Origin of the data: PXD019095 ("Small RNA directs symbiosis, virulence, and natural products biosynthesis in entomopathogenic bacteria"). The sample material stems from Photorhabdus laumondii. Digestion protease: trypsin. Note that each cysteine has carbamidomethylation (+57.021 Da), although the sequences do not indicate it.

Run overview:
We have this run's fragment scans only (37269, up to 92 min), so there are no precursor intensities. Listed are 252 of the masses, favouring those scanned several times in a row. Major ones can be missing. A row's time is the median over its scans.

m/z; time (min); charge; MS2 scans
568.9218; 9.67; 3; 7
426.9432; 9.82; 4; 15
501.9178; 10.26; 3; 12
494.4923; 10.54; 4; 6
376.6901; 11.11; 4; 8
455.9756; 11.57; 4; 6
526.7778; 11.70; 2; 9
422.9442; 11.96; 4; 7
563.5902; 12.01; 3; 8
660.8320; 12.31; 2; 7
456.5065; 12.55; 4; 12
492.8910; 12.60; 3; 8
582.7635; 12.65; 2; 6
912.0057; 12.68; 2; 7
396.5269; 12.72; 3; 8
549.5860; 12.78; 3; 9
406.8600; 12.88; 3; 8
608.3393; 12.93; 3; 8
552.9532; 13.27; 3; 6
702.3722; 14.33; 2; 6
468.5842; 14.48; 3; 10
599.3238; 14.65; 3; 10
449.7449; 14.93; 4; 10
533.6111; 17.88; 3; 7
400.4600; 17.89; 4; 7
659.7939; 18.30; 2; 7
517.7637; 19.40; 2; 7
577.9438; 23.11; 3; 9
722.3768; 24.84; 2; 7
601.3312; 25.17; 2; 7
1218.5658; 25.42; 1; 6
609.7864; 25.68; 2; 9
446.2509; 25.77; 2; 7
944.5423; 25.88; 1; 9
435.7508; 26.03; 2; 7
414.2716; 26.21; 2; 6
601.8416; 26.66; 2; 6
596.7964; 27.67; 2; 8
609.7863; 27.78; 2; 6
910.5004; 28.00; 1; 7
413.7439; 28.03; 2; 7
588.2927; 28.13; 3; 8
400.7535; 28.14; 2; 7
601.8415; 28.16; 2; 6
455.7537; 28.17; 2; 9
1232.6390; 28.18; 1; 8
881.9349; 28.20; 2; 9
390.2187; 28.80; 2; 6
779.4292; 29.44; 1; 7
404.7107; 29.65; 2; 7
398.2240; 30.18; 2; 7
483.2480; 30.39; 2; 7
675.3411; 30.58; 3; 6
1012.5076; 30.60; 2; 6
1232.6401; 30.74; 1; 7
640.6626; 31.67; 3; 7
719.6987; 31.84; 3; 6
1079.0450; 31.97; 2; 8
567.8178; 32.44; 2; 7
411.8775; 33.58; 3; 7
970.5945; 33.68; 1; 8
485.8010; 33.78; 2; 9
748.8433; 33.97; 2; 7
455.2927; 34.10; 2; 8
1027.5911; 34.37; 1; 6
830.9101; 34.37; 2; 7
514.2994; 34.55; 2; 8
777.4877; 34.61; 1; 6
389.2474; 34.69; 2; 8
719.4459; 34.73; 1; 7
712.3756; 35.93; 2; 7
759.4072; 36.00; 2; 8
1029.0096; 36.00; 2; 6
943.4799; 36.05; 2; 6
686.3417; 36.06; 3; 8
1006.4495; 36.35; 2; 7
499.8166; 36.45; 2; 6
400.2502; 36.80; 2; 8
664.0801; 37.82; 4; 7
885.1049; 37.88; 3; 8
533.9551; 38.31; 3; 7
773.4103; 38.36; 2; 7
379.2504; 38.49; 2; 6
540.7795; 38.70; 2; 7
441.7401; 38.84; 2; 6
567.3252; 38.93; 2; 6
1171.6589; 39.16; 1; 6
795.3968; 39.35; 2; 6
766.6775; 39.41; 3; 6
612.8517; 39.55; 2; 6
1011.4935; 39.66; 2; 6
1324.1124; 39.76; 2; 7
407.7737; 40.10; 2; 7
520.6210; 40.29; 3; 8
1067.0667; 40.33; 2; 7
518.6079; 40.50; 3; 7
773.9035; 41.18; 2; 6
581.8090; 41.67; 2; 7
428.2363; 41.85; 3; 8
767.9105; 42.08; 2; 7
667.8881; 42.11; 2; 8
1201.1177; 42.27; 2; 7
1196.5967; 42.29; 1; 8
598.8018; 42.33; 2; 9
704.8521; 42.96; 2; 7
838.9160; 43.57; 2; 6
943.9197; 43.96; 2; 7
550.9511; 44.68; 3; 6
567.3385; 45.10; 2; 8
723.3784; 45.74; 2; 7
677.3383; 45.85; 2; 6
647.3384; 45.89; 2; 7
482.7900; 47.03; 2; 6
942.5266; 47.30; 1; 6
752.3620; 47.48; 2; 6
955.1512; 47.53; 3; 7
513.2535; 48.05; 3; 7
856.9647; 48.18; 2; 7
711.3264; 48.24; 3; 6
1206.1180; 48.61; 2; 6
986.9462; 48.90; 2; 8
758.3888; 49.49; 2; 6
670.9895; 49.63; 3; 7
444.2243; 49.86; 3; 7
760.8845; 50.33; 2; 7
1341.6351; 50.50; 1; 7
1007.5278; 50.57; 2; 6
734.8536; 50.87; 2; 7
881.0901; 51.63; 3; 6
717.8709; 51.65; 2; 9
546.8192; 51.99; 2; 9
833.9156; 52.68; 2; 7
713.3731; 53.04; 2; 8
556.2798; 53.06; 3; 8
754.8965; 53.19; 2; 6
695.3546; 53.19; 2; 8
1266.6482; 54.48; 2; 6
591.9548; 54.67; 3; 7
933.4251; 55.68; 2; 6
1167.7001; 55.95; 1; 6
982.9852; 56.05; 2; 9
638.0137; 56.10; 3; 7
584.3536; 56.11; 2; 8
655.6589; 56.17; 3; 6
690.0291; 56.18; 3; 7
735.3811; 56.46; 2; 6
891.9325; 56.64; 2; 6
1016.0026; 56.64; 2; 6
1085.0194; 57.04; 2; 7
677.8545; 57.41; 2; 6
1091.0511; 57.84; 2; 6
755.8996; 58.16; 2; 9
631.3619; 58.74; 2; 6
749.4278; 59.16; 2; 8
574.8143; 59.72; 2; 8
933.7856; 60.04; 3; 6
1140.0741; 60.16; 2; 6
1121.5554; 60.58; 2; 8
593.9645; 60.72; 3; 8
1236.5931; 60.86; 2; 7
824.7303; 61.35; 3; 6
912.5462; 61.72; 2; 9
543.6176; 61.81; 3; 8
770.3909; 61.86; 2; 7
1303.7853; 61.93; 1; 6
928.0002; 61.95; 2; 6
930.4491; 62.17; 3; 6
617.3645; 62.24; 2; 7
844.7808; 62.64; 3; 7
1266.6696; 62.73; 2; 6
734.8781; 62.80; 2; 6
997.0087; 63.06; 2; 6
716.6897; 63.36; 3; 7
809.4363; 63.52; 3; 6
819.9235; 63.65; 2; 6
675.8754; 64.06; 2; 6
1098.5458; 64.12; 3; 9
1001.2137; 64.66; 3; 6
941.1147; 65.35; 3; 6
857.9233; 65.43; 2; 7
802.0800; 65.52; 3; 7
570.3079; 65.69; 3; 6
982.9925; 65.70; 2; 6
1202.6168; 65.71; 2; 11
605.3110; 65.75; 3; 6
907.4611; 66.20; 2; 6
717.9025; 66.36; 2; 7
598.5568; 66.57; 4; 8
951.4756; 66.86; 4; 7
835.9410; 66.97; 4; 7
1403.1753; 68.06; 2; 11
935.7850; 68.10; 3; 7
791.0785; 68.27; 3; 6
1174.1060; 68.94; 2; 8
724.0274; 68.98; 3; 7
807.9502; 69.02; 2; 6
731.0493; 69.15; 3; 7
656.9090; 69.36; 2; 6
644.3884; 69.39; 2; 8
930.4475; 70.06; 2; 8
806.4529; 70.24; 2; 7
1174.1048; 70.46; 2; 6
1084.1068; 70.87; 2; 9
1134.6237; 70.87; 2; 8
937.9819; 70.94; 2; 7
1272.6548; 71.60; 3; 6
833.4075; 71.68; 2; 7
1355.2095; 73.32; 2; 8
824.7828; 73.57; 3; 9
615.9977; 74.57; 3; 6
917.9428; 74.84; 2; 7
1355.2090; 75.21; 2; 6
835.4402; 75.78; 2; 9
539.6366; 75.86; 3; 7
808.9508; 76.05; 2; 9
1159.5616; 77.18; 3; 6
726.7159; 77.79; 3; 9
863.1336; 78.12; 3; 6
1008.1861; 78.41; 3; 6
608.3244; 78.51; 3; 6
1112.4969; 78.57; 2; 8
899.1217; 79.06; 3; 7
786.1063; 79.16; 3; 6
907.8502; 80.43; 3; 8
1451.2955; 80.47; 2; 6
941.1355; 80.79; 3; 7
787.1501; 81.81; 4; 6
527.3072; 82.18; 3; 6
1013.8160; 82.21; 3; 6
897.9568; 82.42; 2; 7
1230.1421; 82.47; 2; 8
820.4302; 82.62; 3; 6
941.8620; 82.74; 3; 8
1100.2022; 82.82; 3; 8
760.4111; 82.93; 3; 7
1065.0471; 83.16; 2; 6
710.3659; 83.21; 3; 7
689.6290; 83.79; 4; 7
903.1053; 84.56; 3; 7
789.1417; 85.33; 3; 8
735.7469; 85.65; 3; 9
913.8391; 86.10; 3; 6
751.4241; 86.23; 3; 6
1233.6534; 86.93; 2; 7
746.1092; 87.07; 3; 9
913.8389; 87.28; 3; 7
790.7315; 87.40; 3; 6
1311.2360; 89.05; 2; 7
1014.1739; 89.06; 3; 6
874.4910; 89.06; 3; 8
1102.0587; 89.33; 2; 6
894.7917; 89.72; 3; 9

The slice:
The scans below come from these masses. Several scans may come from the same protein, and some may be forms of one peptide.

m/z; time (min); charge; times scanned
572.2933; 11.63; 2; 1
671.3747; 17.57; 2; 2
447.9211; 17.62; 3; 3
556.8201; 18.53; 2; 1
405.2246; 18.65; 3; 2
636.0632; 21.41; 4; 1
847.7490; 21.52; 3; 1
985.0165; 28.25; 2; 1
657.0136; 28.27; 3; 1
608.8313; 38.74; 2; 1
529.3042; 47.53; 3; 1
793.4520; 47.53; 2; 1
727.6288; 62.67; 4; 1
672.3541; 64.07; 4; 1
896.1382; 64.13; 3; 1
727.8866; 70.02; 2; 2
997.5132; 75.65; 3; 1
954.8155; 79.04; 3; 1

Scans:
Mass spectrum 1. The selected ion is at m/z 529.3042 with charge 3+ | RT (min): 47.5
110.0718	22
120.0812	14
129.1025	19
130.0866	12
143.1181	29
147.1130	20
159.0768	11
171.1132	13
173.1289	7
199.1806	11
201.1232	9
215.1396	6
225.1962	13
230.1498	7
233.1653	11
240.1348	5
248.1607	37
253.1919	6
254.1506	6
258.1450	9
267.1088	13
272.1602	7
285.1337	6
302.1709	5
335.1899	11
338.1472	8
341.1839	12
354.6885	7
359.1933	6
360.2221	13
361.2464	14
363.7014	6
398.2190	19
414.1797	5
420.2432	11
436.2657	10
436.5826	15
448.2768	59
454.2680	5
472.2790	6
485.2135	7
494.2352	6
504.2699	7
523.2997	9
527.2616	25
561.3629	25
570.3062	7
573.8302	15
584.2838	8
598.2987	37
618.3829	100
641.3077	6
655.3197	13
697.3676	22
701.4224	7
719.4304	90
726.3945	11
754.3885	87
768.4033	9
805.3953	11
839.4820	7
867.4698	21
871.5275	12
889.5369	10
Annotated peaks:
* 147.11 = y(1) +K
* 248.16 = y(2) +T
* 361.25 = y(3) +L
* 448.28 = y(4) +S
* 561.36 = y(5) +I
* 618.38 = y(6) +G
* 719.43 = y(7) +T
* 360.22 = y(7)^2
* 889.54 = y(9) +GL
* 398.22 = b(3) +LFH
* 527.26 = b(4) +E
* 598.30 = b(5) +A
* 697.37 = b(6) +V
* 754.39 = b(7) +G
* 867.47 = b(8) +L
* 129.10 = y(1)-H2O
* 130.09 = y(1)-NH3
* 230.15 = y(2)-H2O
* 701.42 = y(7)-H2O
* 871.53 = y(9)-H2O
* 436.27 = y(9)-H2O^2
* 504.27 = b(10)-H2O^2
* 233.17 = a(2)
* 570.31 = a(5)
* 726.39 = a(7)
* 839.48 = a(8)
* 523.30 = prec-H2O^3
* 143.12 = int. AV-CO
* 159.08 = int. TG
* 171.11 = int. AV
* 173.13 = int. IS-CO
* 201.12 = int. IS
* 215.14 = int. LT
* 240.13 = int. GIS-H2O
* 254.15 = int. GLT-H2O
* 258.15 = int. GIS
* 267.11 = int. HE
* 272.16 = int. GLT
* 285.13 = int. FH
* 302.17 = int. SLT
* 338.15 = int. HEA
* 359.19 = int. TGIS
* 414.18 = int. FHE
* 485.21 = int. FHEA
* 110.07 = H immonium
* 120.08 = F immonium
Possible sequences:
1. LFHEAVGLTGISLTK [confident, 99%]
From: Signal recognition particle receptor FtsY (ftsY, A0A6L9JNB7)

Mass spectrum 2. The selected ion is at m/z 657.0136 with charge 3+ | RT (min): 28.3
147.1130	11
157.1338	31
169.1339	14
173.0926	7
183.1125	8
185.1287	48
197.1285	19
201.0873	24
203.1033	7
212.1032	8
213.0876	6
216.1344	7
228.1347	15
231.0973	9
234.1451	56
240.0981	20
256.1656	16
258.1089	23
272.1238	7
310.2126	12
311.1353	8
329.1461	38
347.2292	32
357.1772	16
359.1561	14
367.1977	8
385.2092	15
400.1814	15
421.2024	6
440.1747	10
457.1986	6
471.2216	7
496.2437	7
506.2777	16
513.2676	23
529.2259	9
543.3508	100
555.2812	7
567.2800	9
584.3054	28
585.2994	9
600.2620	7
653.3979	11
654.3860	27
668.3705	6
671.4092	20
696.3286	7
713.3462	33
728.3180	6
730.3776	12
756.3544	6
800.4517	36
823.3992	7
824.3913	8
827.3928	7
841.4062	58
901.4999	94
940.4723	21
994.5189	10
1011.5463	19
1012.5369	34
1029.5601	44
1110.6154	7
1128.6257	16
Annotated peaks:
* 147.11 = y(1) +K
* 234.15 = y(2) +S
* 347.23 = y(3) +I
* 543.35 = y(5) +PV
* 671.41 = y(6) +Q
* 800.45 = y(7) +E
* 901.50 = y(8) +T
* 1029.56 = y(9) +Q
* 1128.63 = y(10) +V
* 185.13 = b(2) +LA
* 256.17 = b(3) +A
* 385.21 = b(4) +E
* 513.27 = b(5) +Q
* 584.31 = b(6) +A
* 713.35 = b(7) +E
* 841.41 = b(8) +Q
* 940.47 = b(9) +V
* 216.13 = y(2)-H2O
* 653.40 = y(6)-H2O
* 654.39 = y(6)-NH3
* 1011.55 = y(9)-H2O
* 1012.54 = y(9)-NH3
* 506.28 = y(9)-H2O^2
* 1110.62 = y(10)-H2O
* 367.20 = b(4)-H2O
* 496.24 = b(5)-NH3
* 567.28 = b(6)-NH3
* 823.40 = b(8)-H2O
* 157.13 = a(2)
* 169.13 = int. PV-CO
* 173.09 = int. AE-CO
* 197.13 = int. PV
* 201.09 = int. AE
* 203.10 = int. TE-CO
* 213.09 = int. TE-H2O
* 228.13 = int. QV
* 231.10 = int. TE
* 240.10 = int. EQ-H2O
* 258.11 = int. EQ
* 272.12 = int. AAE
* 310.21 = int. PVI
* 311.14 = int. AEQ-H2O
* 329.15 = int. AEQ
* 357.18 = int. EQV
* 359.16 = int. QTE
* 400.18 = int. AAEQ
* 457.20 = int. QAEQ
* 585.30 = b(6) isotope
Possible sequences:
1. LAAEQAEQVQTEQPVISK [confident, 99%]
From: Signal recognition particle receptor FtsY (ftsY, A0A6L9JNB7)

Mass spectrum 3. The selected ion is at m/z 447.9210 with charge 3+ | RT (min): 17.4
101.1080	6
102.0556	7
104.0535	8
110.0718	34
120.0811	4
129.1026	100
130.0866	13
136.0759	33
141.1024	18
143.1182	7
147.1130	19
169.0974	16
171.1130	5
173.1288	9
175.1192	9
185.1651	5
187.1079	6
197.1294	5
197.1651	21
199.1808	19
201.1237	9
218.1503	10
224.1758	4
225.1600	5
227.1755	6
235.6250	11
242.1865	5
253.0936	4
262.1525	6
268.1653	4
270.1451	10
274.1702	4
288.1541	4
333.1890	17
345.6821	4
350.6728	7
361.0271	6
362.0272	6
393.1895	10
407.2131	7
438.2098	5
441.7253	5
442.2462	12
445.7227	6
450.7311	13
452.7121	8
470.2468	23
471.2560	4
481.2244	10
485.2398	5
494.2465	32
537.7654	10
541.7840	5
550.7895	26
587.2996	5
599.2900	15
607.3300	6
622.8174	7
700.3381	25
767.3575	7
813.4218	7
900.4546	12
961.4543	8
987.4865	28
Annotated peaks:
* 175.12 = y(1) +R
* 262.15 = y(2) +S
* 333.19 = y(3) +A
* 470.25 = y(4) +H
* 235.63 = y(4)^2
* 599.29 = y(5) +E
* 700.34 = y(6) +T
* 350.67 = y(6)^2
* 813.42 = y(7) +L
* 407.21 = y(7)^2
* 900.45 = y(8) +S
* 450.73 = y(8)^2
* 987.49 = y(9) +S
* 494.25 = y(9)^2
* 550.79 = y(10)^2 +I
* 607.33 = y(11)^2 +I
* 242.19 = b(2) +KI
* 441.73 = y(8)-H2O^2
* 485.24 = y(9)-H2O^2
* 541.78 = y(10)-H2O^2
* 224.18 = b(2)-H2O
* 225.16 = b(2)-NH3
* 101.11 = a(1)
* 442.25 = prec-NH3^3
* 173.13 = int. IS-CO
* 199.18 = int. II-CO
* 201.12 = int. IS
* 227.18 = int. II
* 270.15 = int. ISS-H2O
* 288.15 = int. ISS
* 102.06 = E immonium
* 110.07 = H immonium
* 471.26 = y(4) isotope
Possible sequences:
1. KIISSLTEHASR [confident, 99%]
From: Signal recognition particle receptor FtsY (ftsY, A0A6L9JNB7)

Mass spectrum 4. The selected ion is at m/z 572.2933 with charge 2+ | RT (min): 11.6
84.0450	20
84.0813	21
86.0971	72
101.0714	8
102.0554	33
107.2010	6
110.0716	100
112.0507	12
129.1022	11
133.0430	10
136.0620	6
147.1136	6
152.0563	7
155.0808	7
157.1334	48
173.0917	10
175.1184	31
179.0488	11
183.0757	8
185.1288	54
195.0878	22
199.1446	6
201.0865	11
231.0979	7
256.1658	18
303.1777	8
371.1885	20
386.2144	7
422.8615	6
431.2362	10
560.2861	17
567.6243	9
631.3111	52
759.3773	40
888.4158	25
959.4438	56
Annotated peaks:
* 175.12 = y(1) +R
* 303.18 = y(2) +Q
* 431.24 = y(3) +Q
* 560.29 = y(4) +E
* 631.31 = y(5) +A
* 759.38 = y(6) +Q
* 888.42 = y(7) +E
* 959.44 = y(8) +A
* 185.13 = b(2) +LA
* 256.17 = b(3) +A
* 371.19 = y(6)-H2O^2
* 157.13 = a(2)
* 173.09 = int. AE-CO
* 183.08 = int. AE-H2O
* 201.09 = int. AE
* 84.05 = E-H2O immonium
* 86.10 = L/I immonium
* 101.07 = Q immonium
* 102.06 = E immonium
Possible sequences:
1. LAAEQAEQQR [confident, 99%]
From: Signal recognition particle receptor FtsY (ftsY, A0A6L9JNB7)

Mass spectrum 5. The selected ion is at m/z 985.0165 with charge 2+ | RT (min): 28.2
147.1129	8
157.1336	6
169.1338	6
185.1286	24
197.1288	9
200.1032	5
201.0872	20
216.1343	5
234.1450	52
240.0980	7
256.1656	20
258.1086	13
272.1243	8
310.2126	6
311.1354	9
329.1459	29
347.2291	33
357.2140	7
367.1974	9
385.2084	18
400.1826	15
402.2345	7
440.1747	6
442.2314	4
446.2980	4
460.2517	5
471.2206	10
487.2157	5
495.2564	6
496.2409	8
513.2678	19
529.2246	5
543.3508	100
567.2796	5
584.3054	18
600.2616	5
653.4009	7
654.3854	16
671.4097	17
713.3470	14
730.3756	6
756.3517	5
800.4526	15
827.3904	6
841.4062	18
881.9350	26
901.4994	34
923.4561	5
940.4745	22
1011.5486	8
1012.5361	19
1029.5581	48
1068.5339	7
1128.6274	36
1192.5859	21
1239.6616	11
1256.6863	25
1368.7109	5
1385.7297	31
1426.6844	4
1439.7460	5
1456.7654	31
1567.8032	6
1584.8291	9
The same neutral mass as scan 2, in a different charge state and at about the same time. The peaks in common include that scan's y(2), y(3), y(5), y(6), y(7), y(8), y(9) and y(10).
Annotated peaks:
* 147.11 = y(1) +K
* 234.15 = y(2) +S
* 347.23 = y(3) +I
* 446.30 = y(4) +V
* 543.35 = y(5) +P
* 671.41 = y(6) +Q
* 800.45 = y(7) +E
* 901.50 = y(8) +T
* 1029.56 = y(9) +Q
* 1128.63 = y(10) +V
* 1256.69 = y(11) +Q
* 1385.73 = y(12) +E
* 1456.77 = y(13) +A
* 1584.83 = y(14) +Q
* 185.13 = b(2) +LA
* 256.17 = b(3) +A
* 385.21 = b(4) +E
* 513.27 = b(5) +Q
* 584.31 = b(6) +A
* 713.35 = b(7) +E
* 841.41 = b(8) +Q
* 940.47 = b(9) +V
* 1068.53 = b(10) +Q
* 1426.68 = b(13) +TEQ
* 216.13 = y(2)-H2O
* 653.40 = y(6)-H2O
* 654.39 = y(6)-NH3
* 1011.55 = y(9)-H2O
* 1012.54 = y(9)-NH3
* 1239.66 = y(11)-NH3
* 1368.71 = y(12)-NH3
* 1439.75 = y(13)-NH3
* 1567.80 = y(14)-NH3
* 367.20 = b(4)-H2O
* 495.26 = b(5)-H2O
* 496.24 = b(5)-NH3
* 567.28 = b(6)-NH3
* 923.46 = b(9)-NH3
* 157.13 = a(2)
* 357.21 = a(4)
* 169.13 = int. PV-CO
* 197.13 = int. PV
* 200.10 = int. QA
* 201.09 = int. AE
* 240.10 = int. EQ-H2O
* 258.11 = int. EQ
* 272.12 = int. AAE
* 310.21 = int. PVI
* 311.14 = int. AEQ-H2O
* 329.15 = int. AEQ
* 400.18 = int. AAEQ
* 487.22 = int. QTEQ
Possible sequences:
1. LAAEQAEQVQTEQPVISK [confident, 99%]
From: Signal recognition particle receptor FtsY (ftsY, A0A6L9JNB7)

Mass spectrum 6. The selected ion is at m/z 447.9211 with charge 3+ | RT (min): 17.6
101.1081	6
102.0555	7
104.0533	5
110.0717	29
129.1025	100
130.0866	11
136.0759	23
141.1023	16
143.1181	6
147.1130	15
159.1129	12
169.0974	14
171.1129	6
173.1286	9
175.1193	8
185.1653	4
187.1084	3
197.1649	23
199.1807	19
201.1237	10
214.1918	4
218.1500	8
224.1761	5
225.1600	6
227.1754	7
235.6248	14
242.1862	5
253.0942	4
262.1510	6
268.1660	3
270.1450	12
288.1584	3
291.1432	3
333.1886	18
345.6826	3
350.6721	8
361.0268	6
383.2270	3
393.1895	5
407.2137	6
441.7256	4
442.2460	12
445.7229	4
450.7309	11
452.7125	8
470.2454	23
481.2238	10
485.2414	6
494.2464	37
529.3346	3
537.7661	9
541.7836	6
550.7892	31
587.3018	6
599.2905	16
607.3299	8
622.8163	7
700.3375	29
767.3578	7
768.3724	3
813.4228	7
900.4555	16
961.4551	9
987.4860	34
The same precursor as scan 3 and at about the same time. Shared peaks include that scan's y(7), y(7)^2, y(8), y(8)^2, y(9), y(9)^2, y(10)^2 and y(11)^2.
Annotated peaks:
* 175.12 = y(1) +R
* 262.15 = y(2) +S
* 333.19 = y(3) +A
* 470.25 = y(4) +H
* 235.62 = y(4)^2
* 599.29 = y(5) +E
* 700.34 = y(6) +T
* 350.67 = y(6)^2
* 813.42 = y(7) +L
* 407.21 = y(7)^2
* 900.46 = y(8) +S
* 450.73 = y(8)^2
* 987.49 = y(9) +S
* 494.25 = y(9)^2
* 550.79 = y(10)^2 +I
* 607.33 = y(11)^2 +I
* 242.19 = b(2) +KI
* 529.33 = b(5) +ISS
* 291.14 = y(5)-H2O^2
* 441.73 = y(8)-H2O^2
* 485.24 = y(9)-H2O^2
* 541.78 = y(10)-H2O^2
* 224.18 = b(2)-H2O
* 225.16 = b(2)-NH3
* 101.11 = a(1)
* 214.19 = a(2)
* 442.25 = prec-NH3^3
* 173.13 = int. IS-CO
* 199.18 = int. II-CO
* 201.12 = int. IS
* 227.18 = int. II
* 270.15 = int. ISS-H2O
* 288.16 = int. ISS
* 102.06 = E immonium
* 110.07 = H immonium
Possible sequences:
1. KIISSLTEHASR [confident, 99%]
From: Signal recognition particle receptor FtsY (ftsY, A0A6L9JNB7)

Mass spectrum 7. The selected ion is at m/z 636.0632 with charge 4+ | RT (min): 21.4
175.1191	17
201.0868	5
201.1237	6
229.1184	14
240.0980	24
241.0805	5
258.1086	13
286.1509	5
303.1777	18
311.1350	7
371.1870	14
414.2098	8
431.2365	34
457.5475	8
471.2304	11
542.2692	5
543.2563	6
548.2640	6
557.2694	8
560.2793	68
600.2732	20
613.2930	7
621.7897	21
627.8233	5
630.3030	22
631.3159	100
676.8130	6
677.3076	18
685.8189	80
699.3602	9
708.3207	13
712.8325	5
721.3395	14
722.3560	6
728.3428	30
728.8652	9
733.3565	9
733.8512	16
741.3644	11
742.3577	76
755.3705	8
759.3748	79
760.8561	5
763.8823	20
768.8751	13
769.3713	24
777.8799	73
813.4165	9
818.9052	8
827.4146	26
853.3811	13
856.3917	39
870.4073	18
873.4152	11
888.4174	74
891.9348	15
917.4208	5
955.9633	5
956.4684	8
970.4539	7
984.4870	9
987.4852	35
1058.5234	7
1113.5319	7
Annotated peaks:
* 175.12 = y(1) +R
* 303.18 = y(2) +Q
* 431.24 = y(3) +Q
* 560.28 = y(4) +E
* 631.32 = y(5) +A
* 759.37 = y(6) +Q
* 888.42 = y(7) +E
* 987.49 = y(8) +V
* 1058.52 = y(9) +A
* 471.23 = b(4)
* 600.27 = b(5) +E
* 856.39 = b(7) +QQ
* 984.49 = b(8) +K
* 1113.53 = b(9) +E
* 557.27 = b(9)^2
* 621.79 = b(10)^2 +E
* 685.82 = b(11)^2 +Q
* 457.55 = b(11)^3
* 742.36 = b(12)^2 +L
* 777.88 = b(13)^2 +A
* 827.41 = b(14)^2 +V
* 891.93 = b(15)^2 +E
* 955.96 = b(16)^2 +Q
* 286.15 = y(2)-NH3
* 414.21 = y(3)-NH3
* 542.27 = y(4)-H2O
* 543.26 = y(4)-NH3
* 741.36 = y(6)-H2O
* 371.19 = y(6)-H2O^2
* 870.41 = y(7)-H2O
* 970.45 = y(8)-NH3
* 548.26 = b(9)-H2O^2
* 676.81 = b(11)-H2O^2
* 677.31 = b(11)-NH3^2
* 733.36 = b(12)-H2O^2
* 733.85 = b(12)-NH3^2
* 768.88 = b(13)-H2O^2
* 769.37 = b(13)-NH3^2
* 818.91 = b(14)-NH3^2
* 201.09 = int. AE
* 201.12 = int. VE-CO
* 229.12 = int. VE
* 240.10 = int. QE-H2O
* 258.11 = int. QE
* 956.47 = b(16)^2 isotope
Possible sequences:
1. GRQEEQQKEEQLAVEQAEQQR [confident, 99%]
From: Signal recognition particle receptor FtsY (ftsY, A0A6L9JNB7)

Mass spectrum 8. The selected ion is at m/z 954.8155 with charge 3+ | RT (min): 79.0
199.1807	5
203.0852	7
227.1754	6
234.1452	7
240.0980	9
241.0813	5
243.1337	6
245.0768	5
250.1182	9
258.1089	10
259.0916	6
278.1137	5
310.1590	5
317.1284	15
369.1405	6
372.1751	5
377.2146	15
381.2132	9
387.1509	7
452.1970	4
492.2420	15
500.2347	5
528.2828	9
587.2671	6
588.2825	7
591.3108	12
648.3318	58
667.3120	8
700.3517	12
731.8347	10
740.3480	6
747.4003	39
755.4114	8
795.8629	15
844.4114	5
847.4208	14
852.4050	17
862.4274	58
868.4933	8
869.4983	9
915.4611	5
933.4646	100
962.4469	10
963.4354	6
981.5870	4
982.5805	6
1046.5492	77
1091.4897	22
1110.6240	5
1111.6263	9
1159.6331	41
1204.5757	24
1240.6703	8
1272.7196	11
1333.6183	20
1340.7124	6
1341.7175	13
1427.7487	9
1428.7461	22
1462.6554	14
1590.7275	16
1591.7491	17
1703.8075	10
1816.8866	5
Annotated peaks:
* 377.21 = y(3) +TTR
* 492.24 = y(4) +D
* 591.31 = y(5) +V
* 648.33 = y(6) +G
* 747.40 = y(7) +V
* 862.43 = y(8) +D
* 933.46 = y(9) +A
* 1046.55 = y(10) +I
* 1159.63 = y(11) +L
* 1272.72 = y(12) +L
* 587.27 = b(5)
* 700.35 = b(6) +L
* 847.42 = b(7) +F
* 962.45 = b(8) +D
* 1091.49 = b(9) +E
* 1204.58 = b(10) +L
* 1333.62 = b(11) +E
* 667.31 = b(11)^2
* 1462.66 = b(12) +E
* 731.83 = b(12)^2
* 1590.73 = b(13) +Q
* 795.86 = b(13)^2
* 1703.81 = b(14) +L
* 852.41 = b(14)^2
* 1816.89 = b(15) +L
* 844.41 = y(8)-H2O
* 915.46 = y(9)-H2O
* 199.18 = int. LL-CO
* 227.18 = int. LL
* 240.10 = int. EQ-H2O
* 241.08 = int. EE-H2O
* 243.13 = int. EL
* 245.08 = int. DE
* 258.11 = int. EQ
* 259.09 = int. EE
* 369.14 = int. EEQ-H2O
* 372.18 = int. ELE
* 387.15 = int. EEQ
* 500.23 = int. LEEQ
* 963.44 = b(8) isotope
* 1591.75 = b(13) isotope
Possible sequences:
1. KIDDDLFDELEEQLLIADVGVDTTR [confident, 99%]
From: Signal recognition particle receptor FtsY (ftsY, A0A6L9JNB7)
Probable co-eluting peptide: AMNYSTEEILNLFFSK/2 at m/z 953.97, with b(2) 203.09, y(2) 234.15, b(3) 317.13, y(3) 381.21, y(4) 528.28, y(6) 755.41, y(7) 868.49, y(8) 981.59, y(9) 1110.62, y(11) 1340.71, y(12) 1427.75

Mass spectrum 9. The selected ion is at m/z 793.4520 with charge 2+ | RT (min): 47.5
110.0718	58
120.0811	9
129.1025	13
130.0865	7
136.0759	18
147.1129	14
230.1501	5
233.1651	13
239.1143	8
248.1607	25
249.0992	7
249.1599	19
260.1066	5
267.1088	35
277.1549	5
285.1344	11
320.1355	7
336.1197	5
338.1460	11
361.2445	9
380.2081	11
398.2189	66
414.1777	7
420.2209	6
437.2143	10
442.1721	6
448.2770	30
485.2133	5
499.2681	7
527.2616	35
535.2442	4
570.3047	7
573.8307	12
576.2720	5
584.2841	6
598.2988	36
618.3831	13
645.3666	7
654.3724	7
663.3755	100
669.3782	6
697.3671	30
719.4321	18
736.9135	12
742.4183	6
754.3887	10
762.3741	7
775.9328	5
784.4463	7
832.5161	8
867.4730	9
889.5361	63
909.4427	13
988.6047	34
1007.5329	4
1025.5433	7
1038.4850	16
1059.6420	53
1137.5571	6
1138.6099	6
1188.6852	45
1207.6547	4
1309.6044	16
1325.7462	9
The same neutral mass as scan 1, at another charge and at about the same time. Recurring here: scan 1's b(8), y(1), y(2), y(3), y(4), y(6), y(7) and y(9).
Annotated peaks:
* 147.11 = y(1) +K
* 248.16 = y(2) +T
* 361.24 = y(3) +L
* 448.28 = y(4) +S
* 618.38 = y(6) +GI
* 719.43 = y(7) +T
* 832.52 = y(8) +L
* 889.54 = y(9) +G
* 988.60 = y(10) +V
* 1059.64 = y(11) +A
* 1188.69 = y(12) +E
* 1325.75 = y(13) +H
* 663.38 = y(13)^2
* 736.91 = y(14)^2 +F
* 398.22 = b(3) +LFH
* 527.26 = b(4) +E
* 598.30 = b(5) +A
* 697.37 = b(6) +V
* 754.39 = b(7) +G
* 867.47 = b(8) +L
* 1025.54 = b(10) +TG
* 129.10 = y(1)-H2O
* 130.09 = y(1)-NH3
* 230.15 = y(2)-H2O
* 654.37 = y(13)-H2O^2
* 380.21 = b(3)-H2O
* 1007.53 = b(10)-H2O
* 1207.65 = b(12)-H2O
* 233.17 = a(2)
* 499.27 = a(4)
* 570.30 = a(5)
* 669.38 = a(6)
* 784.45 = prec-H2O^2
* 239.11 = int. HE-CO
* 249.10 = int. HE-H2O
* 267.11 = int. HE
* 285.13 = int. FH
* 320.14 = int. HEA-H2O
* 338.15 = int. HEA
* 414.18 = int. FHE
* 437.21 = int. HEAV
* 485.21 = int. FHEA
* 110.07 = H immonium
* 120.08 = F immonium
Possible sequences:
1. LFHEAVGLTGISLTK [confident, 99%]
From: Signal recognition particle receptor FtsY (ftsY, A0A6L9JNB7)

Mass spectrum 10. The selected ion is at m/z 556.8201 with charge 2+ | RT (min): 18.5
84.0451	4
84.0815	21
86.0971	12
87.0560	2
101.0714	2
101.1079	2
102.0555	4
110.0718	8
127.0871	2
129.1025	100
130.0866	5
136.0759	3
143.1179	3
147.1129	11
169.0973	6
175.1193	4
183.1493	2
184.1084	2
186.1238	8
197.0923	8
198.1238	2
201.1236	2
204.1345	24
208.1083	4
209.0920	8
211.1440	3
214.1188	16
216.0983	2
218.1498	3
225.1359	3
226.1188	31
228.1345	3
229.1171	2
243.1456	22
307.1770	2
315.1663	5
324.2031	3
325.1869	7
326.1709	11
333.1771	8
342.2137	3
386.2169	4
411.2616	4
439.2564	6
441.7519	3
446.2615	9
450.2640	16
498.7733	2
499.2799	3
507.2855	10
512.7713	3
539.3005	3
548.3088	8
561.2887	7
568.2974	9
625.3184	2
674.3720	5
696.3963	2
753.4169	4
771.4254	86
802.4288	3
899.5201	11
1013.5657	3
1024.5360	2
Annotated peaks:
* 147.11 = y(1) +K
* 204.13 = y(2) +G
* 333.18 = y(3) +E
* 446.26 = y(4) +I
* 561.29 = y(5) +D
* 674.37 = y(6) +L
* 771.43 = y(7) +P
* 386.22 = y(7)^2
* 899.52 = y(8) +K
* 450.26 = y(8)^2
* 1013.57 = y(9) +N
* 507.29 = y(9)^2
* 214.12 = b(2) +VN
* 342.21 = b(3) +K
* 129.10 = y(1)-H2O
* 130.09 = y(1)-NH3
* 315.17 = y(3)-H2O
* 753.42 = y(7)-H2O
* 441.75 = y(8)-NH3^2
* 498.77 = y(9)-NH3^2
* 197.09 = b(2)-NH3
* 324.20 = b(3)-H2O
* 325.19 = b(3)-NH3
* 186.12 = a(2)
* 548.31 = prec-NH3^2
* 183.15 = int. PL-CO
* 201.12 = int. LD-CO
* 211.14 = int. PL
* 229.12 = int. LD
* 243.15 = int. NK
* 326.17 = int. PLD
* 439.26 = int. PLDI
* 568.30 = int. PLDIE
* 625.32 = int. PLDIEG
* 84.05 = E-H2O immonium
* 84.08 = K-NH3 immonium
* 86.10 = L/I immonium
* 87.06 = N immonium
* 101.11 = K immonium
* 102.06 = E immonium
Possible sequences:
1. VNKPLDIEGK [confident, 99%]
From: Signal recognition particle receptor FtsY (ftsY, A0A6L9JNB7)

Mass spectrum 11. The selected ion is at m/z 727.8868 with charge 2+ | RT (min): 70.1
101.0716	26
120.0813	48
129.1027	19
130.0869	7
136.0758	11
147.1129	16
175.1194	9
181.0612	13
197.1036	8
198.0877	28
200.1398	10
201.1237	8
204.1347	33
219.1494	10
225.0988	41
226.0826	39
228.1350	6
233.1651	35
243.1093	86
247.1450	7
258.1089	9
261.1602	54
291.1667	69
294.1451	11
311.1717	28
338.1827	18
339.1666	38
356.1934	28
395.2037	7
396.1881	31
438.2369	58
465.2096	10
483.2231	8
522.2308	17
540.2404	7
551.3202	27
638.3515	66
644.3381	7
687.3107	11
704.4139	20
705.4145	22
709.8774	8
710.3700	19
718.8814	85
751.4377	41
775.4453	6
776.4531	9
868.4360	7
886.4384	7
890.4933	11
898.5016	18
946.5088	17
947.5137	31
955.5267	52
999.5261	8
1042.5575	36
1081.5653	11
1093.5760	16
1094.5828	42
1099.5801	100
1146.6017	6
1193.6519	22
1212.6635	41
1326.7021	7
Annotated peaks:
* 147.11 = y(1) +K
* 204.13 = y(2) +G
* 291.17 = y(3) +S
* 438.24 = y(4) +F
* 551.32 = y(5) +L
* 638.35 = y(6) +S
* 751.44 = y(7) +L
* 898.50 = y(8) +F
* 955.53 = y(9) +G
* 1042.56 = y(10) +S
* 1099.58 = y(11) +G
* 1212.66 = y(12) +L
* 1326.70 = y(13) +N
* 243.11 = b(2) +QN
* 356.19 = b(3) +L
* 129.10 = y(1)-H2O
* 130.09 = y(1)-NH3
* 1081.57 = y(11)-H2O
* 225.10 = b(2)-H2O
* 226.08 = b(2)-NH3
* 338.18 = b(3)-H2O
* 339.17 = b(3)-NH3
* 395.20 = b(4)-H2O
* 396.19 = b(4)-NH3
* 483.22 = b(5)-NH3
* 540.24 = b(6)-NH3
* 687.31 = b(7)-NH3
* 886.44 = b(9)-H2O
* 999.53 = b(10)-H2O
* 1146.60 = b(11)-H2O
* 101.07 = a(1)
* 718.88 = prec-H2O^2
* 200.14 = int. NL-CO
* 201.12 = int. LS
* 228.14 = int. NL
* 233.17 = int. FL-CO
* 261.16 = int. FL
* 120.08 = F immonium
Possible sequences:
1. QNLGSGFLSLFSGK [confident, 99%]
From: Signal recognition particle receptor FtsY (ftsY, A0A6L9JNB7)

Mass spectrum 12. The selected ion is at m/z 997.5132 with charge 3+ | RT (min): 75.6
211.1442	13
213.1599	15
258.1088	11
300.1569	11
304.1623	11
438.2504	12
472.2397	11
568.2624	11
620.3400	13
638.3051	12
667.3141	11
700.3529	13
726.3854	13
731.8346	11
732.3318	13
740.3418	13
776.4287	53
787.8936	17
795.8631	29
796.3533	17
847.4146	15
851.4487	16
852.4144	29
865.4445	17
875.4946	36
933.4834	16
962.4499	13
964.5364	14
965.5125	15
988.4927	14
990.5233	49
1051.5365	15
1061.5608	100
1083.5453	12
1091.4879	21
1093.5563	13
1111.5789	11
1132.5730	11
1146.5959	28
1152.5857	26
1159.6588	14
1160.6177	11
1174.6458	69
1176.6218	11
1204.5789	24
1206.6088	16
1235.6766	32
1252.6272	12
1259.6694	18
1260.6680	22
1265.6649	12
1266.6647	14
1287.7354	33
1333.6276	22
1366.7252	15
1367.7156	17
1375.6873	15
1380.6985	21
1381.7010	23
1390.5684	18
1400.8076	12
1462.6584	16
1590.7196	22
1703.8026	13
Compared with scan 8, this peptide measures about 128.09 Da heavier. The peaks in common include scan 8's b(11), b(11)^2, b(12), b(12)^2, b(13), b(13)^2, b(14) and b(14)^2. Shifted by that mass: that scan's y(4) to 620.34 (y(5) here), y(6) to 776.43 (y(7) here), y(7) to 875.49 (y(8) here), y(8) to 990.52 (y(9) here), y(9) to 1061.56 (y(10) here).
Annotated peaks:
* 620.34 = y(5)
* 776.43 = y(7) +GV
* 875.49 = y(8) +V
* 438.25 = y(8)^2
* 990.52 = y(9) +D
* 1061.56 = y(10) +A
* 1174.65 = y(11) +I
* 1287.74 = y(12) +L
* 1400.81 = y(13) +L
* 472.24 = b(4)
* 700.35 = b(6) +DL
* 847.41 = b(7) +F
* 962.45 = b(8) +D
* 1091.49 = b(9) +E
* 1204.58 = b(10) +L
* 1333.63 = b(11) +E
* 667.31 = b(11)^2
* 1462.66 = b(12) +E
* 731.83 = b(12)^2
* 1590.72 = b(13) +Q
* 795.86 = b(13)^2
* 1703.80 = b(14) +L
* 852.41 = b(14)^2
* 258.11 = int. EQ
* 300.16 = int. IAD
* 732.33 = b(12)^2 isotope
* 796.35 = b(13)^2 isotope
Possible sequences:
1. KIDDDLFDELEEQLLIADVGVDTTRK [confident, 99%]
From: Signal recognition particle receptor FtsY (ftsY, A0A6L9JNB7)

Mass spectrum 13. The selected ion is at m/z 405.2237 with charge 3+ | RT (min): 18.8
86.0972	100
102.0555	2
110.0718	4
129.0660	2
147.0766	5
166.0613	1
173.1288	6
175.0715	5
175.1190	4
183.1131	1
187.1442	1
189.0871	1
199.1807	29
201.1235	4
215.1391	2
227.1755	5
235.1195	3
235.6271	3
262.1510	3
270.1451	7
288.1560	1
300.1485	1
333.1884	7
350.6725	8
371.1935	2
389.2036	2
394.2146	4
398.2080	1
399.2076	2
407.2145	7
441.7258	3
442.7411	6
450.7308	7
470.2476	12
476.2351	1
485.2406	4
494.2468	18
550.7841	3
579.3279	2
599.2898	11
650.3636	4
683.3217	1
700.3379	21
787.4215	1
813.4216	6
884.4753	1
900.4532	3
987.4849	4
Relative to scan 3, this peptide measures about 128.09 Da lighter. The peaks in common include that scan's y(6)^2, y(7), y(7)^2, y(8), y(8)^2, y(9), y(9)^2 and y(10)^2.
Annotated peaks:
* 175.12 = y(1) +R
* 262.15 = y(2) +S
* 333.19 = y(3) +A
* 470.25 = y(4) +H
* 235.63 = y(4)^2
* 599.29 = y(5) +E
* 300.15 = y(5)^2
* 700.34 = y(6) +T
* 350.67 = y(6)^2
* 813.42 = y(7) +L
* 407.21 = y(7)^2
* 900.45 = y(8) +S
* 450.73 = y(8)^2
* 987.48 = y(9) +S
* 494.25 = y(9)^2
* 550.78 = y(10)^2 +I
* 227.18 = b(2) +II
* 398.21 = y(7)-H2O^2
* 441.73 = y(8)-H2O^2
* 485.24 = y(9)-H2O^2
* 199.18 = a(2)
* 147.08 = int. SS-CO
* 173.13 = int. IS-CO
* 175.07 = int. SS
* 183.11 = int. IS-H2O
* 187.14 = int. LT-CO
* 201.12 = int. IS
* 215.14 = int. LT
* 270.15 = int. ISS-H2O
* 288.16 = int. ISS
* 389.20 = int. SSLT
* 86.10 = L/I immonium
* 102.06 = E immonium
* 110.07 = H immonium
Possible sequences:
1. IISSLTEHASR [confident, 99%]
From: Signal recognition particle receptor FtsY (ftsY, A0A6L9JNB7)

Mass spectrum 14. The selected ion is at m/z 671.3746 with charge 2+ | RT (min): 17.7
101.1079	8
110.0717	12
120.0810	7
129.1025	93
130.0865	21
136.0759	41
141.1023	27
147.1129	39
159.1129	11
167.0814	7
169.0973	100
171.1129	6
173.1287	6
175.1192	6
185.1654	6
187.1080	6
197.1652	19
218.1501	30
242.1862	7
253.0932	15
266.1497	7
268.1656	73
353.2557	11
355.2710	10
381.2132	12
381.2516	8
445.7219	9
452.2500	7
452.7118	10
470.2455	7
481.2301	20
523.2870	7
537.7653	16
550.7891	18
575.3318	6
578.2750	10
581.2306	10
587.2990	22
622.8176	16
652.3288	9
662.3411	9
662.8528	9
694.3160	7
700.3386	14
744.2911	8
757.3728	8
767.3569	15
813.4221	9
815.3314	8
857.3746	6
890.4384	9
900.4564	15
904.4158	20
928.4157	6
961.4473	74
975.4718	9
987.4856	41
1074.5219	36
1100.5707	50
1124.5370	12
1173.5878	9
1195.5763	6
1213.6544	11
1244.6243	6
Same neutral mass as scan 3, in a different charge state and at about the same time. Recurring here: that scan's b(2), y(1), y(4), y(6), y(7), y(8), y(9) and y(10)^2.
Annotated peaks:
* 175.12 = y(1) +R
* 470.25 = y(4) +HAS
* 700.34 = y(6) +TE
* 813.42 = y(7) +L
* 900.46 = y(8) +S
* 987.49 = y(9) +S
* 1100.57 = y(10) +I
* 550.79 = y(10)^2
* 1213.65 = y(11) +I
* 242.19 = b(2) +KI
* 355.27 = b(3) +I
* 101.11 = a(1)
* 110.07 = H immonium
Possible sequences:
1. KIISSLTEHASR [probable, 90%]
From: Signal recognition particle receptor FtsY (ftsY, A0A6L9JNB7)

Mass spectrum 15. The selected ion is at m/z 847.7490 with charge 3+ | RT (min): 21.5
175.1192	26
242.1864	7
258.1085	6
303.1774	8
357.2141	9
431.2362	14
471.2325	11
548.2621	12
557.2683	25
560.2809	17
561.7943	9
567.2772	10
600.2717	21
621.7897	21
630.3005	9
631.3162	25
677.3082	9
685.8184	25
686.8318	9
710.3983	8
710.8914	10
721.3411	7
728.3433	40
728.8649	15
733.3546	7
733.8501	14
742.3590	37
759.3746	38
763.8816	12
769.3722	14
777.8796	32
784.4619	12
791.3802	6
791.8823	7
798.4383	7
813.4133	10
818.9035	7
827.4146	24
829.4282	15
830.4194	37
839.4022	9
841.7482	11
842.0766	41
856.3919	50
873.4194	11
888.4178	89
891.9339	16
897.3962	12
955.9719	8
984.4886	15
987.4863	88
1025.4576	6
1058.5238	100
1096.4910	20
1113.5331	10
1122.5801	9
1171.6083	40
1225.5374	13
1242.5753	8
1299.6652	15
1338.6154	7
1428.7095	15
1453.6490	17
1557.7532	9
The same neutral mass as scan 7, at another charge and at about the same time. Shared peaks include scan 7's y(2), y(3), y(4), y(5), y(6), y(7), y(8) and y(9).
Annotated peaks:
* 175.12 = y(1) +R
* 303.18 = y(2) +Q
* 431.24 = y(3) +Q
* 560.28 = y(4) +E
* 631.32 = y(5) +A
* 759.37 = y(6) +Q
* 888.42 = y(7) +E
* 987.49 = y(8) +V
* 1058.52 = y(9) +A
* 1171.61 = y(10) +L
* 1299.67 = y(11) +Q
* 1428.71 = y(12) +E
* 1557.75 = y(13) +E
* 471.23 = b(4)
* 600.27 = b(5) +E
* 856.39 = b(7) +QQ
* 984.49 = b(8) +K
* 1113.53 = b(9) +E
* 557.27 = b(9)^2
* 1242.58 = b(10) +E
* 621.79 = b(10)^2
* 685.82 = b(11)^2 +Q
* 742.36 = b(12)^2 +L
* 777.88 = b(13)^2 +A
* 827.41 = b(14)^2 +V
* 891.93 = b(15)^2 +E
* 955.97 = b(16)^2 +Q
* 548.26 = b(9)-H2O^2
* 1225.54 = b(10)-NH3
* 677.31 = b(11)-NH3^2
* 733.35 = b(12)-H2O^2
* 733.85 = b(12)-NH3^2
* 769.37 = b(13)-NH3^2
* 818.90 = b(14)-NH3^2
* 841.75 = prec-H2O^3
* 842.08 = prec-NH3^3
* 258.11 = int. QE
Possible sequences:
1. GRQEEQQKEEQLAVEQAEQQR [confident, 99%]
From: Signal recognition particle receptor FtsY (ftsY, A0A6L9JNB7)
Probable co-eluting peptide: LKDLEAQSQDGTFDK/2 at m/z 847.92, with b(2) 242.19, b(3) 357.21, y(5) 567.28, b(7) 798.44, y(8) 897.40, y(9) 1025.46, y(10) 1096.49, y(12) 1338.62, y(13) 1453.65

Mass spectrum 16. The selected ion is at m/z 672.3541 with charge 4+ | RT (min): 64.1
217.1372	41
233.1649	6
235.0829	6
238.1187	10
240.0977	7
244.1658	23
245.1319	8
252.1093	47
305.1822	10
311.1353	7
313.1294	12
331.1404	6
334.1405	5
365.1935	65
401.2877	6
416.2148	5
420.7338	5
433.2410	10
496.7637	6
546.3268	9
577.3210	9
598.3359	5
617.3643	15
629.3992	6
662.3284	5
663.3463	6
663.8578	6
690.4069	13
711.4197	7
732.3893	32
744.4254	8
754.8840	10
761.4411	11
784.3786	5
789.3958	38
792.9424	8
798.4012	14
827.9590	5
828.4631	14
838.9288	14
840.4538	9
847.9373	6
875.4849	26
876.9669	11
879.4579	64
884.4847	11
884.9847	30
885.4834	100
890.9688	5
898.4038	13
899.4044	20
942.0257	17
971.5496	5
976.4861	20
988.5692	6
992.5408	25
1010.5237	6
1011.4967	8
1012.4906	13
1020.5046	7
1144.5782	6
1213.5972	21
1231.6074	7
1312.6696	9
Annotated peaks:
* 305.18 = y(3) +SAK
* 433.24 = y(4) +Q
* 546.33 = y(5) +I
* 617.36 = y(6) +A
* 732.39 = y(7) +D
* 879.46 = y(8) +F
* 992.54 = y(9) +I
* 252.11 = b(2) +NH
* 365.19 = b(3) +I
* 754.88 = b(15)^2
* 798.40 = b(16)^2 +S
* 847.94 = b(17)^2 +V
* 416.21 = y(4)-NH3
* 235.08 = b(2)-NH3
* 662.33 = b(13)-NH3^2
* 789.40 = b(16)-H2O^2
* 838.93 = b(17)-H2O^2
* 334.14 = int. FDA
Possible sequences:
1. NHIPVVAQHTGADPASVIFDAIQSAK [probable, 90%]
From: Signal recognition particle receptor FtsY (ftsY, A0A6L9JNB7)
Probable co-eluting peptide: MINANRPIMNLDLDLLR/3 at m/z 671.36, with b(2) 245.13, y(3) 401.29, y(5) 629.40, y(6) 744.43, y(8) 971.55

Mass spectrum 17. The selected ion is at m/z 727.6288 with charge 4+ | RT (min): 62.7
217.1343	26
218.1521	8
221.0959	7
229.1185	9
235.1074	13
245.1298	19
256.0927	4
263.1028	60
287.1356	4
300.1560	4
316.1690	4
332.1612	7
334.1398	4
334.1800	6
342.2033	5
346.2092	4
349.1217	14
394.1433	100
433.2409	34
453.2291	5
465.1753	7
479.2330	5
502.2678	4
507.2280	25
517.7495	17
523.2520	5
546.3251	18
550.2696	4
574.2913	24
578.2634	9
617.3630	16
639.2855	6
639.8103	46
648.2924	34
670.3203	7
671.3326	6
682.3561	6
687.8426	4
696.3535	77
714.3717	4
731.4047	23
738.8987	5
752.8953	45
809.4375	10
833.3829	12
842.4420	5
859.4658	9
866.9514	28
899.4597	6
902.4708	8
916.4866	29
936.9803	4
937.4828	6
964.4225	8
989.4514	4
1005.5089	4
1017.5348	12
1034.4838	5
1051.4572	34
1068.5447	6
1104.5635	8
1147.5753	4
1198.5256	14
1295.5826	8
Annotated peaks:
* 218.15 = y(2) +AK
* 346.21 = y(3) +Q
* 433.24 = y(4) +S
* 546.33 = y(5) +I
* 617.36 = y(6) +A
* 731.40 = y(7) +N
* 859.47 = y(8) +Q
* 916.49 = y(9) +G
* 1017.53 = y(10) +T
* 1104.56 = y(11) +S
* 671.33 = b(6)
* 453.23 = b(8)^2 +PH
* 1034.48 = b(9) +E
* 517.75 = b(9)^2
* 1147.58 = b(10) +I
* 574.29 = b(10)^2
* 639.81 = b(11)^2 +M
* 696.35 = b(12)^2 +L
* 752.90 = b(13)^2 +I
* 502.27 = b(13)^3
* 809.44 = b(14)^2 +L
* 866.95 = b(15)^2 +D
* 902.47 = b(16)^2 +A
* 714.37 = y(7)-NH3
* 842.44 = y(8)-NH3
* 899.46 = y(9)-NH3
* 687.84 = b(12)-NH3^2
* 936.98 = b(17)-H2O^2
* 217.13 = int. IM-CO
* 229.12 = int. LD
* 245.13 = int. IM
* 287.14 = int. TGQ
* 300.16 = int. LDA
* 342.20 = int. ILD
* 937.48 = b(17)-H2O^2 isotope
Possible sequences:
1. KLDENAPHEIMLILDASTGQNAISQAK [confident, 99%]
From: Signal recognition particle receptor FtsY (ftsY, A0A6L9JNB7)

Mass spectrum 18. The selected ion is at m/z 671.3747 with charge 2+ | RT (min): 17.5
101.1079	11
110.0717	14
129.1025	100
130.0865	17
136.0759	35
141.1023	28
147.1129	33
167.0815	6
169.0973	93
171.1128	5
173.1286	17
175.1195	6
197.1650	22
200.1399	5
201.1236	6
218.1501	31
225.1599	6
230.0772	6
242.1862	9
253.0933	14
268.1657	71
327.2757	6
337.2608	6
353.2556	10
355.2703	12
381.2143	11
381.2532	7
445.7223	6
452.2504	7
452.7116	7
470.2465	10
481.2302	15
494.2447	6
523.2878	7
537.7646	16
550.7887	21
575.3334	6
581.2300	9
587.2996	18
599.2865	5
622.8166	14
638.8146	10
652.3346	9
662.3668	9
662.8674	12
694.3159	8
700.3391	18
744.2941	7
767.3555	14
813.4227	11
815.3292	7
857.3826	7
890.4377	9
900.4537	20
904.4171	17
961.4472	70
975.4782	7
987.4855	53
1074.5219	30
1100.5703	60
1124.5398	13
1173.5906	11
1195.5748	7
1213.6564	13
Same precursor as scan 14 and at about the same time. The peaks in common include that scan's y(4), y(6), y(7), y(8), y(9), y(10), y(10)^2 and y(11).
Annotated peaks:
* 175.12 = y(1) +R
* 470.25 = y(4) +HAS
* 599.29 = y(5) +E
* 700.34 = y(6) +T
* 813.42 = y(7) +L
* 900.45 = y(8) +S
* 987.49 = y(9) +S
* 494.24 = y(9)^2
* 1100.57 = y(10) +I
* 550.79 = y(10)^2
* 1213.66 = y(11) +I
* 242.19 = b(2) +KI
* 355.27 = b(3) +I
* 225.16 = b(2)-NH3
* 337.26 = b(3)-H2O
* 101.11 = a(1)
* 327.28 = a(3)
* 662.37 = prec-H2O^2
* 662.87 = prec-NH3^2
* 110.07 = H immonium
Possible sequences:
1. KIISSLTEHASR [probable, 90%]
From: Signal recognition particle receptor FtsY (ftsY, A0A6L9JNB7)

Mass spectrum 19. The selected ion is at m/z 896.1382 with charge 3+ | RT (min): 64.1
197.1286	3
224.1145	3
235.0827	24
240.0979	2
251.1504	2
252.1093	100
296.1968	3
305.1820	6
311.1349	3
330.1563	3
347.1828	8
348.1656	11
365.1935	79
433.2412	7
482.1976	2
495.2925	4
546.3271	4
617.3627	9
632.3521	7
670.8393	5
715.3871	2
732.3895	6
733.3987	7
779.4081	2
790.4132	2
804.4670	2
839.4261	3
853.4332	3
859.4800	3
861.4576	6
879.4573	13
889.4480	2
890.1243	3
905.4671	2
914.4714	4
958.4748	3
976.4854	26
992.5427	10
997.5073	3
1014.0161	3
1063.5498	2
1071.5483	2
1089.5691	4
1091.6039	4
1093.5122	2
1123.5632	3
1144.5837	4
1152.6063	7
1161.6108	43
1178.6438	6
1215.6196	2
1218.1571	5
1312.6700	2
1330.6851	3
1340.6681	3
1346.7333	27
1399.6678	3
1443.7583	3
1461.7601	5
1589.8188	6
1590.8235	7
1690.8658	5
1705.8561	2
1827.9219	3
Same neutral mass as scan 16, in a different charge state and at about the same time. Shared peaks include that scan's b(3), y(3), y(4), y(5), y(6), y(7), y(8) and y(9).
Annotated peaks:
* 305.18 = y(3) +SAK
* 433.24 = y(4) +Q
* 546.33 = y(5) +I
* 617.36 = y(6) +A
* 732.39 = y(7) +D
* 879.46 = y(8) +F
* 992.54 = y(9) +I
* 1091.60 = y(10) +V
* 1178.64 = y(11) +S
* 1346.73 = y(13) +PA
* 1461.76 = y(14) +D
* 1589.82 = y(16) +GA
* 1690.87 = y(17) +T
* 1827.92 = y(18) +H
* 914.47 = y(18)^2
* 1014.02 = y(20)^2 +AQ
* 1063.55 = y(21)^2 +V
* 1161.61 = y(23)^2 +PV
* 1218.16 = y(24)^2 +I
* 252.11 = b(2) +NH
* 365.19 = b(3) +I
* 859.48 = b(8)
* 1340.67 = b(13)
* 670.84 = b(13)^2
* 1443.76 = y(14)-H2O
* 905.47 = y(18)-H2O^2
* 1152.61 = y(23)-H2O^2
* 235.08 = b(2)-NH3
* 347.18 = b(3)-H2O
* 348.17 = b(3)-NH3
* 839.43 = b(17)-NH3^2
* 224.11 = a(2)
* 1312.67 = a(13)
* 197.13 = int. PV
* 251.15 = int. HI
* 296.20 = int. PVV
* 495.29 = int. PVVAQ
* 632.35 = int. PVVAQH
* 1590.82 = y(16) isotope
Possible sequences:
1. NHIPVVAQHTGADPASVIFDAIQSAK [confident, 99%]
From: Signal recognition particle receptor FtsY (ftsY, A0A6L9JNB7)

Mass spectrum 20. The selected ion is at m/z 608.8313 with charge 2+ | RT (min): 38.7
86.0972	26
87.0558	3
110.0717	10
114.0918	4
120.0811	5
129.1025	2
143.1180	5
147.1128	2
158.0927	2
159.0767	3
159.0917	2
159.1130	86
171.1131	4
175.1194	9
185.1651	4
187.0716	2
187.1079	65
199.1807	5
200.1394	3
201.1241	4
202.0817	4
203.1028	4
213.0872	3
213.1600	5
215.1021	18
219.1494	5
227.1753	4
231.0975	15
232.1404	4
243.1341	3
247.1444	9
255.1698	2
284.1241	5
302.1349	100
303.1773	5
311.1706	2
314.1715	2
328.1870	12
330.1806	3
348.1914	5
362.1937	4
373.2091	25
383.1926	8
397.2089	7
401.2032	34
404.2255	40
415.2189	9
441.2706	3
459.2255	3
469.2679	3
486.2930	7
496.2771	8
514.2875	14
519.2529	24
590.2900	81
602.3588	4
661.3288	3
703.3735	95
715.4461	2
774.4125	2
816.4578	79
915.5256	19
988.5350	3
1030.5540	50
Annotated peaks:
* 175.12 = y(1) +R
* 232.14 = y(2) +G
* 303.18 = y(3) +A
* 404.23 = y(4) +T
* 519.25 = y(5) +D
* 590.29 = y(6) +A
* 703.37 = y(7) +I
* 816.46 = y(8) +L
* 915.53 = y(9) +V
* 1030.55 = y(10) +D
* 187.11 = b(2) +SV
* 302.13 = b(3) +D
* 401.20 = b(4) +V
* 514.29 = b(5) +L
* 158.09 = y(1)-NH3
* 284.12 = b(3)-H2O
* 383.19 = b(4)-H2O
* 496.28 = b(5)-H2O
* 159.11 = a(2)
* 373.21 = a(4)
* 486.29 = a(5)
* 159.08 = int. AD-CO
* 185.17 = int. VL-CO
* 187.07 = int. AD
* 199.18 = int. LI-CO
* 213.16 = int. VL
* 215.10 = int. VD
* 227.18 = int. LI
* 314.17 = int. VDV
* 328.19 = int. DVL
* 441.27 = int. DVLI
* 86.10 = L/I immonium
Possible sequences:
1. SVDVLIADTAGR [confident, 99%]
From: Signal recognition particle receptor FtsY (ftsY, A0A6L9JNB7)

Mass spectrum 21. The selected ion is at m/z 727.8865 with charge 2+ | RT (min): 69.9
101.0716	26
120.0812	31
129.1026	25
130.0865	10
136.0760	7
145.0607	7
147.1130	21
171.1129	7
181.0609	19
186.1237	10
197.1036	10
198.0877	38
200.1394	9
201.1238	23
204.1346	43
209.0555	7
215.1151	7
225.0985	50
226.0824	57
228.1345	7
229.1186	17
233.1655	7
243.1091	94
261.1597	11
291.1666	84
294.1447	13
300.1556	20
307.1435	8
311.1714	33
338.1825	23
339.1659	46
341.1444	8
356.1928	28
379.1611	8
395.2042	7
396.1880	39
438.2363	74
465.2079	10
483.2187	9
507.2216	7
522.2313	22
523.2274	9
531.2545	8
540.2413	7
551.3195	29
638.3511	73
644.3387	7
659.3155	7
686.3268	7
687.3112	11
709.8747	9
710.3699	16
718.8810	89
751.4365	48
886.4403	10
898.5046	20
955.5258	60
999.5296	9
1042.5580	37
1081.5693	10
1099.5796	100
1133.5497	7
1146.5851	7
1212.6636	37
The same precursor as scan 11 and at about the same time. The peaks in common include scan 11's y(5), y(6), y(7), y(8), y(9), y(10), y(11) and y(12).
Annotated peaks:
* 147.11 = y(1) +K
* 204.13 = y(2) +G
* 291.17 = y(3) +S
* 438.24 = y(4) +F
* 551.32 = y(5) +L
* 638.35 = y(6) +S
* 751.44 = y(7) +L
* 898.50 = y(8) +F
* 955.53 = y(9) +G
* 1042.56 = y(10) +S
* 1099.58 = y(11) +G
* 1212.66 = y(12) +L
* 243.11 = b(2) +QN
* 356.19 = b(3) +L
* 129.10 = y(1)-H2O
* 130.09 = y(1)-NH3
* 186.12 = y(2)-H2O
* 1081.57 = y(11)-H2O
* 225.10 = b(2)-H2O
* 226.08 = b(2)-NH3
* 338.18 = b(3)-H2O
* 339.17 = b(3)-NH3
* 395.20 = b(4)-H2O
* 396.19 = b(4)-NH3
* 483.22 = b(5)-NH3
* 540.24 = b(6)-NH3
* 686.33 = b(7)-H2O
* 687.31 = b(7)-NH3
* 886.44 = b(9)-H2O
* 999.53 = b(10)-H2O
* 1146.59 = b(11)-H2O
* 101.07 = a(1)
* 215.12 = a(2)
* 718.88 = prec-H2O^2
* 145.06 = int. GS
* 171.11 = int. LG
* 200.14 = int. NL-CO
* 201.12 = int. LS
* 228.13 = int. NL
* 233.17 = int. FL-CO
* 261.16 = int. FL
* 120.08 = F immonium
Possible sequences:
1. QNLGSGFLSLFSGK [confident, 99%]
From: Signal recognition particle receptor FtsY (ftsY, A0A6L9JNB7)

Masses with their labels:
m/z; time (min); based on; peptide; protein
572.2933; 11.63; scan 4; LAAEQAEQQR; ftsY
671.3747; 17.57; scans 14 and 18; KIISSLTEHASR; ftsY
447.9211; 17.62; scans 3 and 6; KIISSLTEHASR; ftsY
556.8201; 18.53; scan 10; VNKPLDIEGK; ftsY
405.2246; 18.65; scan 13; IISSLTEHASR; ftsY
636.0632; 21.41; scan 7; GRQEEQQKEEQLAVEQAEQQR; ftsY
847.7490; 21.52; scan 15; GRQEEQQKEEQLAVEQAEQQR; ftsY
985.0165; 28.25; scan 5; LAAEQAEQVQTEQPVISK; ftsY
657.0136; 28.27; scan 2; LAAEQAEQVQTEQPVISK; ftsY
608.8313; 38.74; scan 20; SVDVLIADTAGR; ftsY
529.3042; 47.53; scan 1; LFHEAVGLTGISLTK; ftsY
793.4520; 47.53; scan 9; LFHEAVGLTGISLTK; ftsY
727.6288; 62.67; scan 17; KLDENAPHEIMLILDASTGQNAISQAK; ftsY
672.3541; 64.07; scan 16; NHIPVVAQHTGADPASVIFDAIQSAK; ftsY
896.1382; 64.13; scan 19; NHIPVVAQHTGADPASVIFDAIQSAK; ftsY
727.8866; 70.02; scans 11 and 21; QNLGSGFLSLFSGK; ftsY
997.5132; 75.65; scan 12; KIDDDLFDELEEQLLIADVGVDTTRK; ftsY
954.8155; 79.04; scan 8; KIDDDLFDELEEQLLIADVGVDTTR; ftsY

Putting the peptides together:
- Scans 1, 2, 3, 4, 5, 6, 7, 8, 9, 10, 11, 12, 13, 14, 15, 16, 17, 18, 19, 20 and 21: 13 peptides of Signal recognition particle receptor FtsY (ftsY, A0A6L9JNB7). These scans cover residues 16-36, 44-53, 95-112, 135-185, 209-218, 274-299, 302-313 and 333-374 of its 424 residues.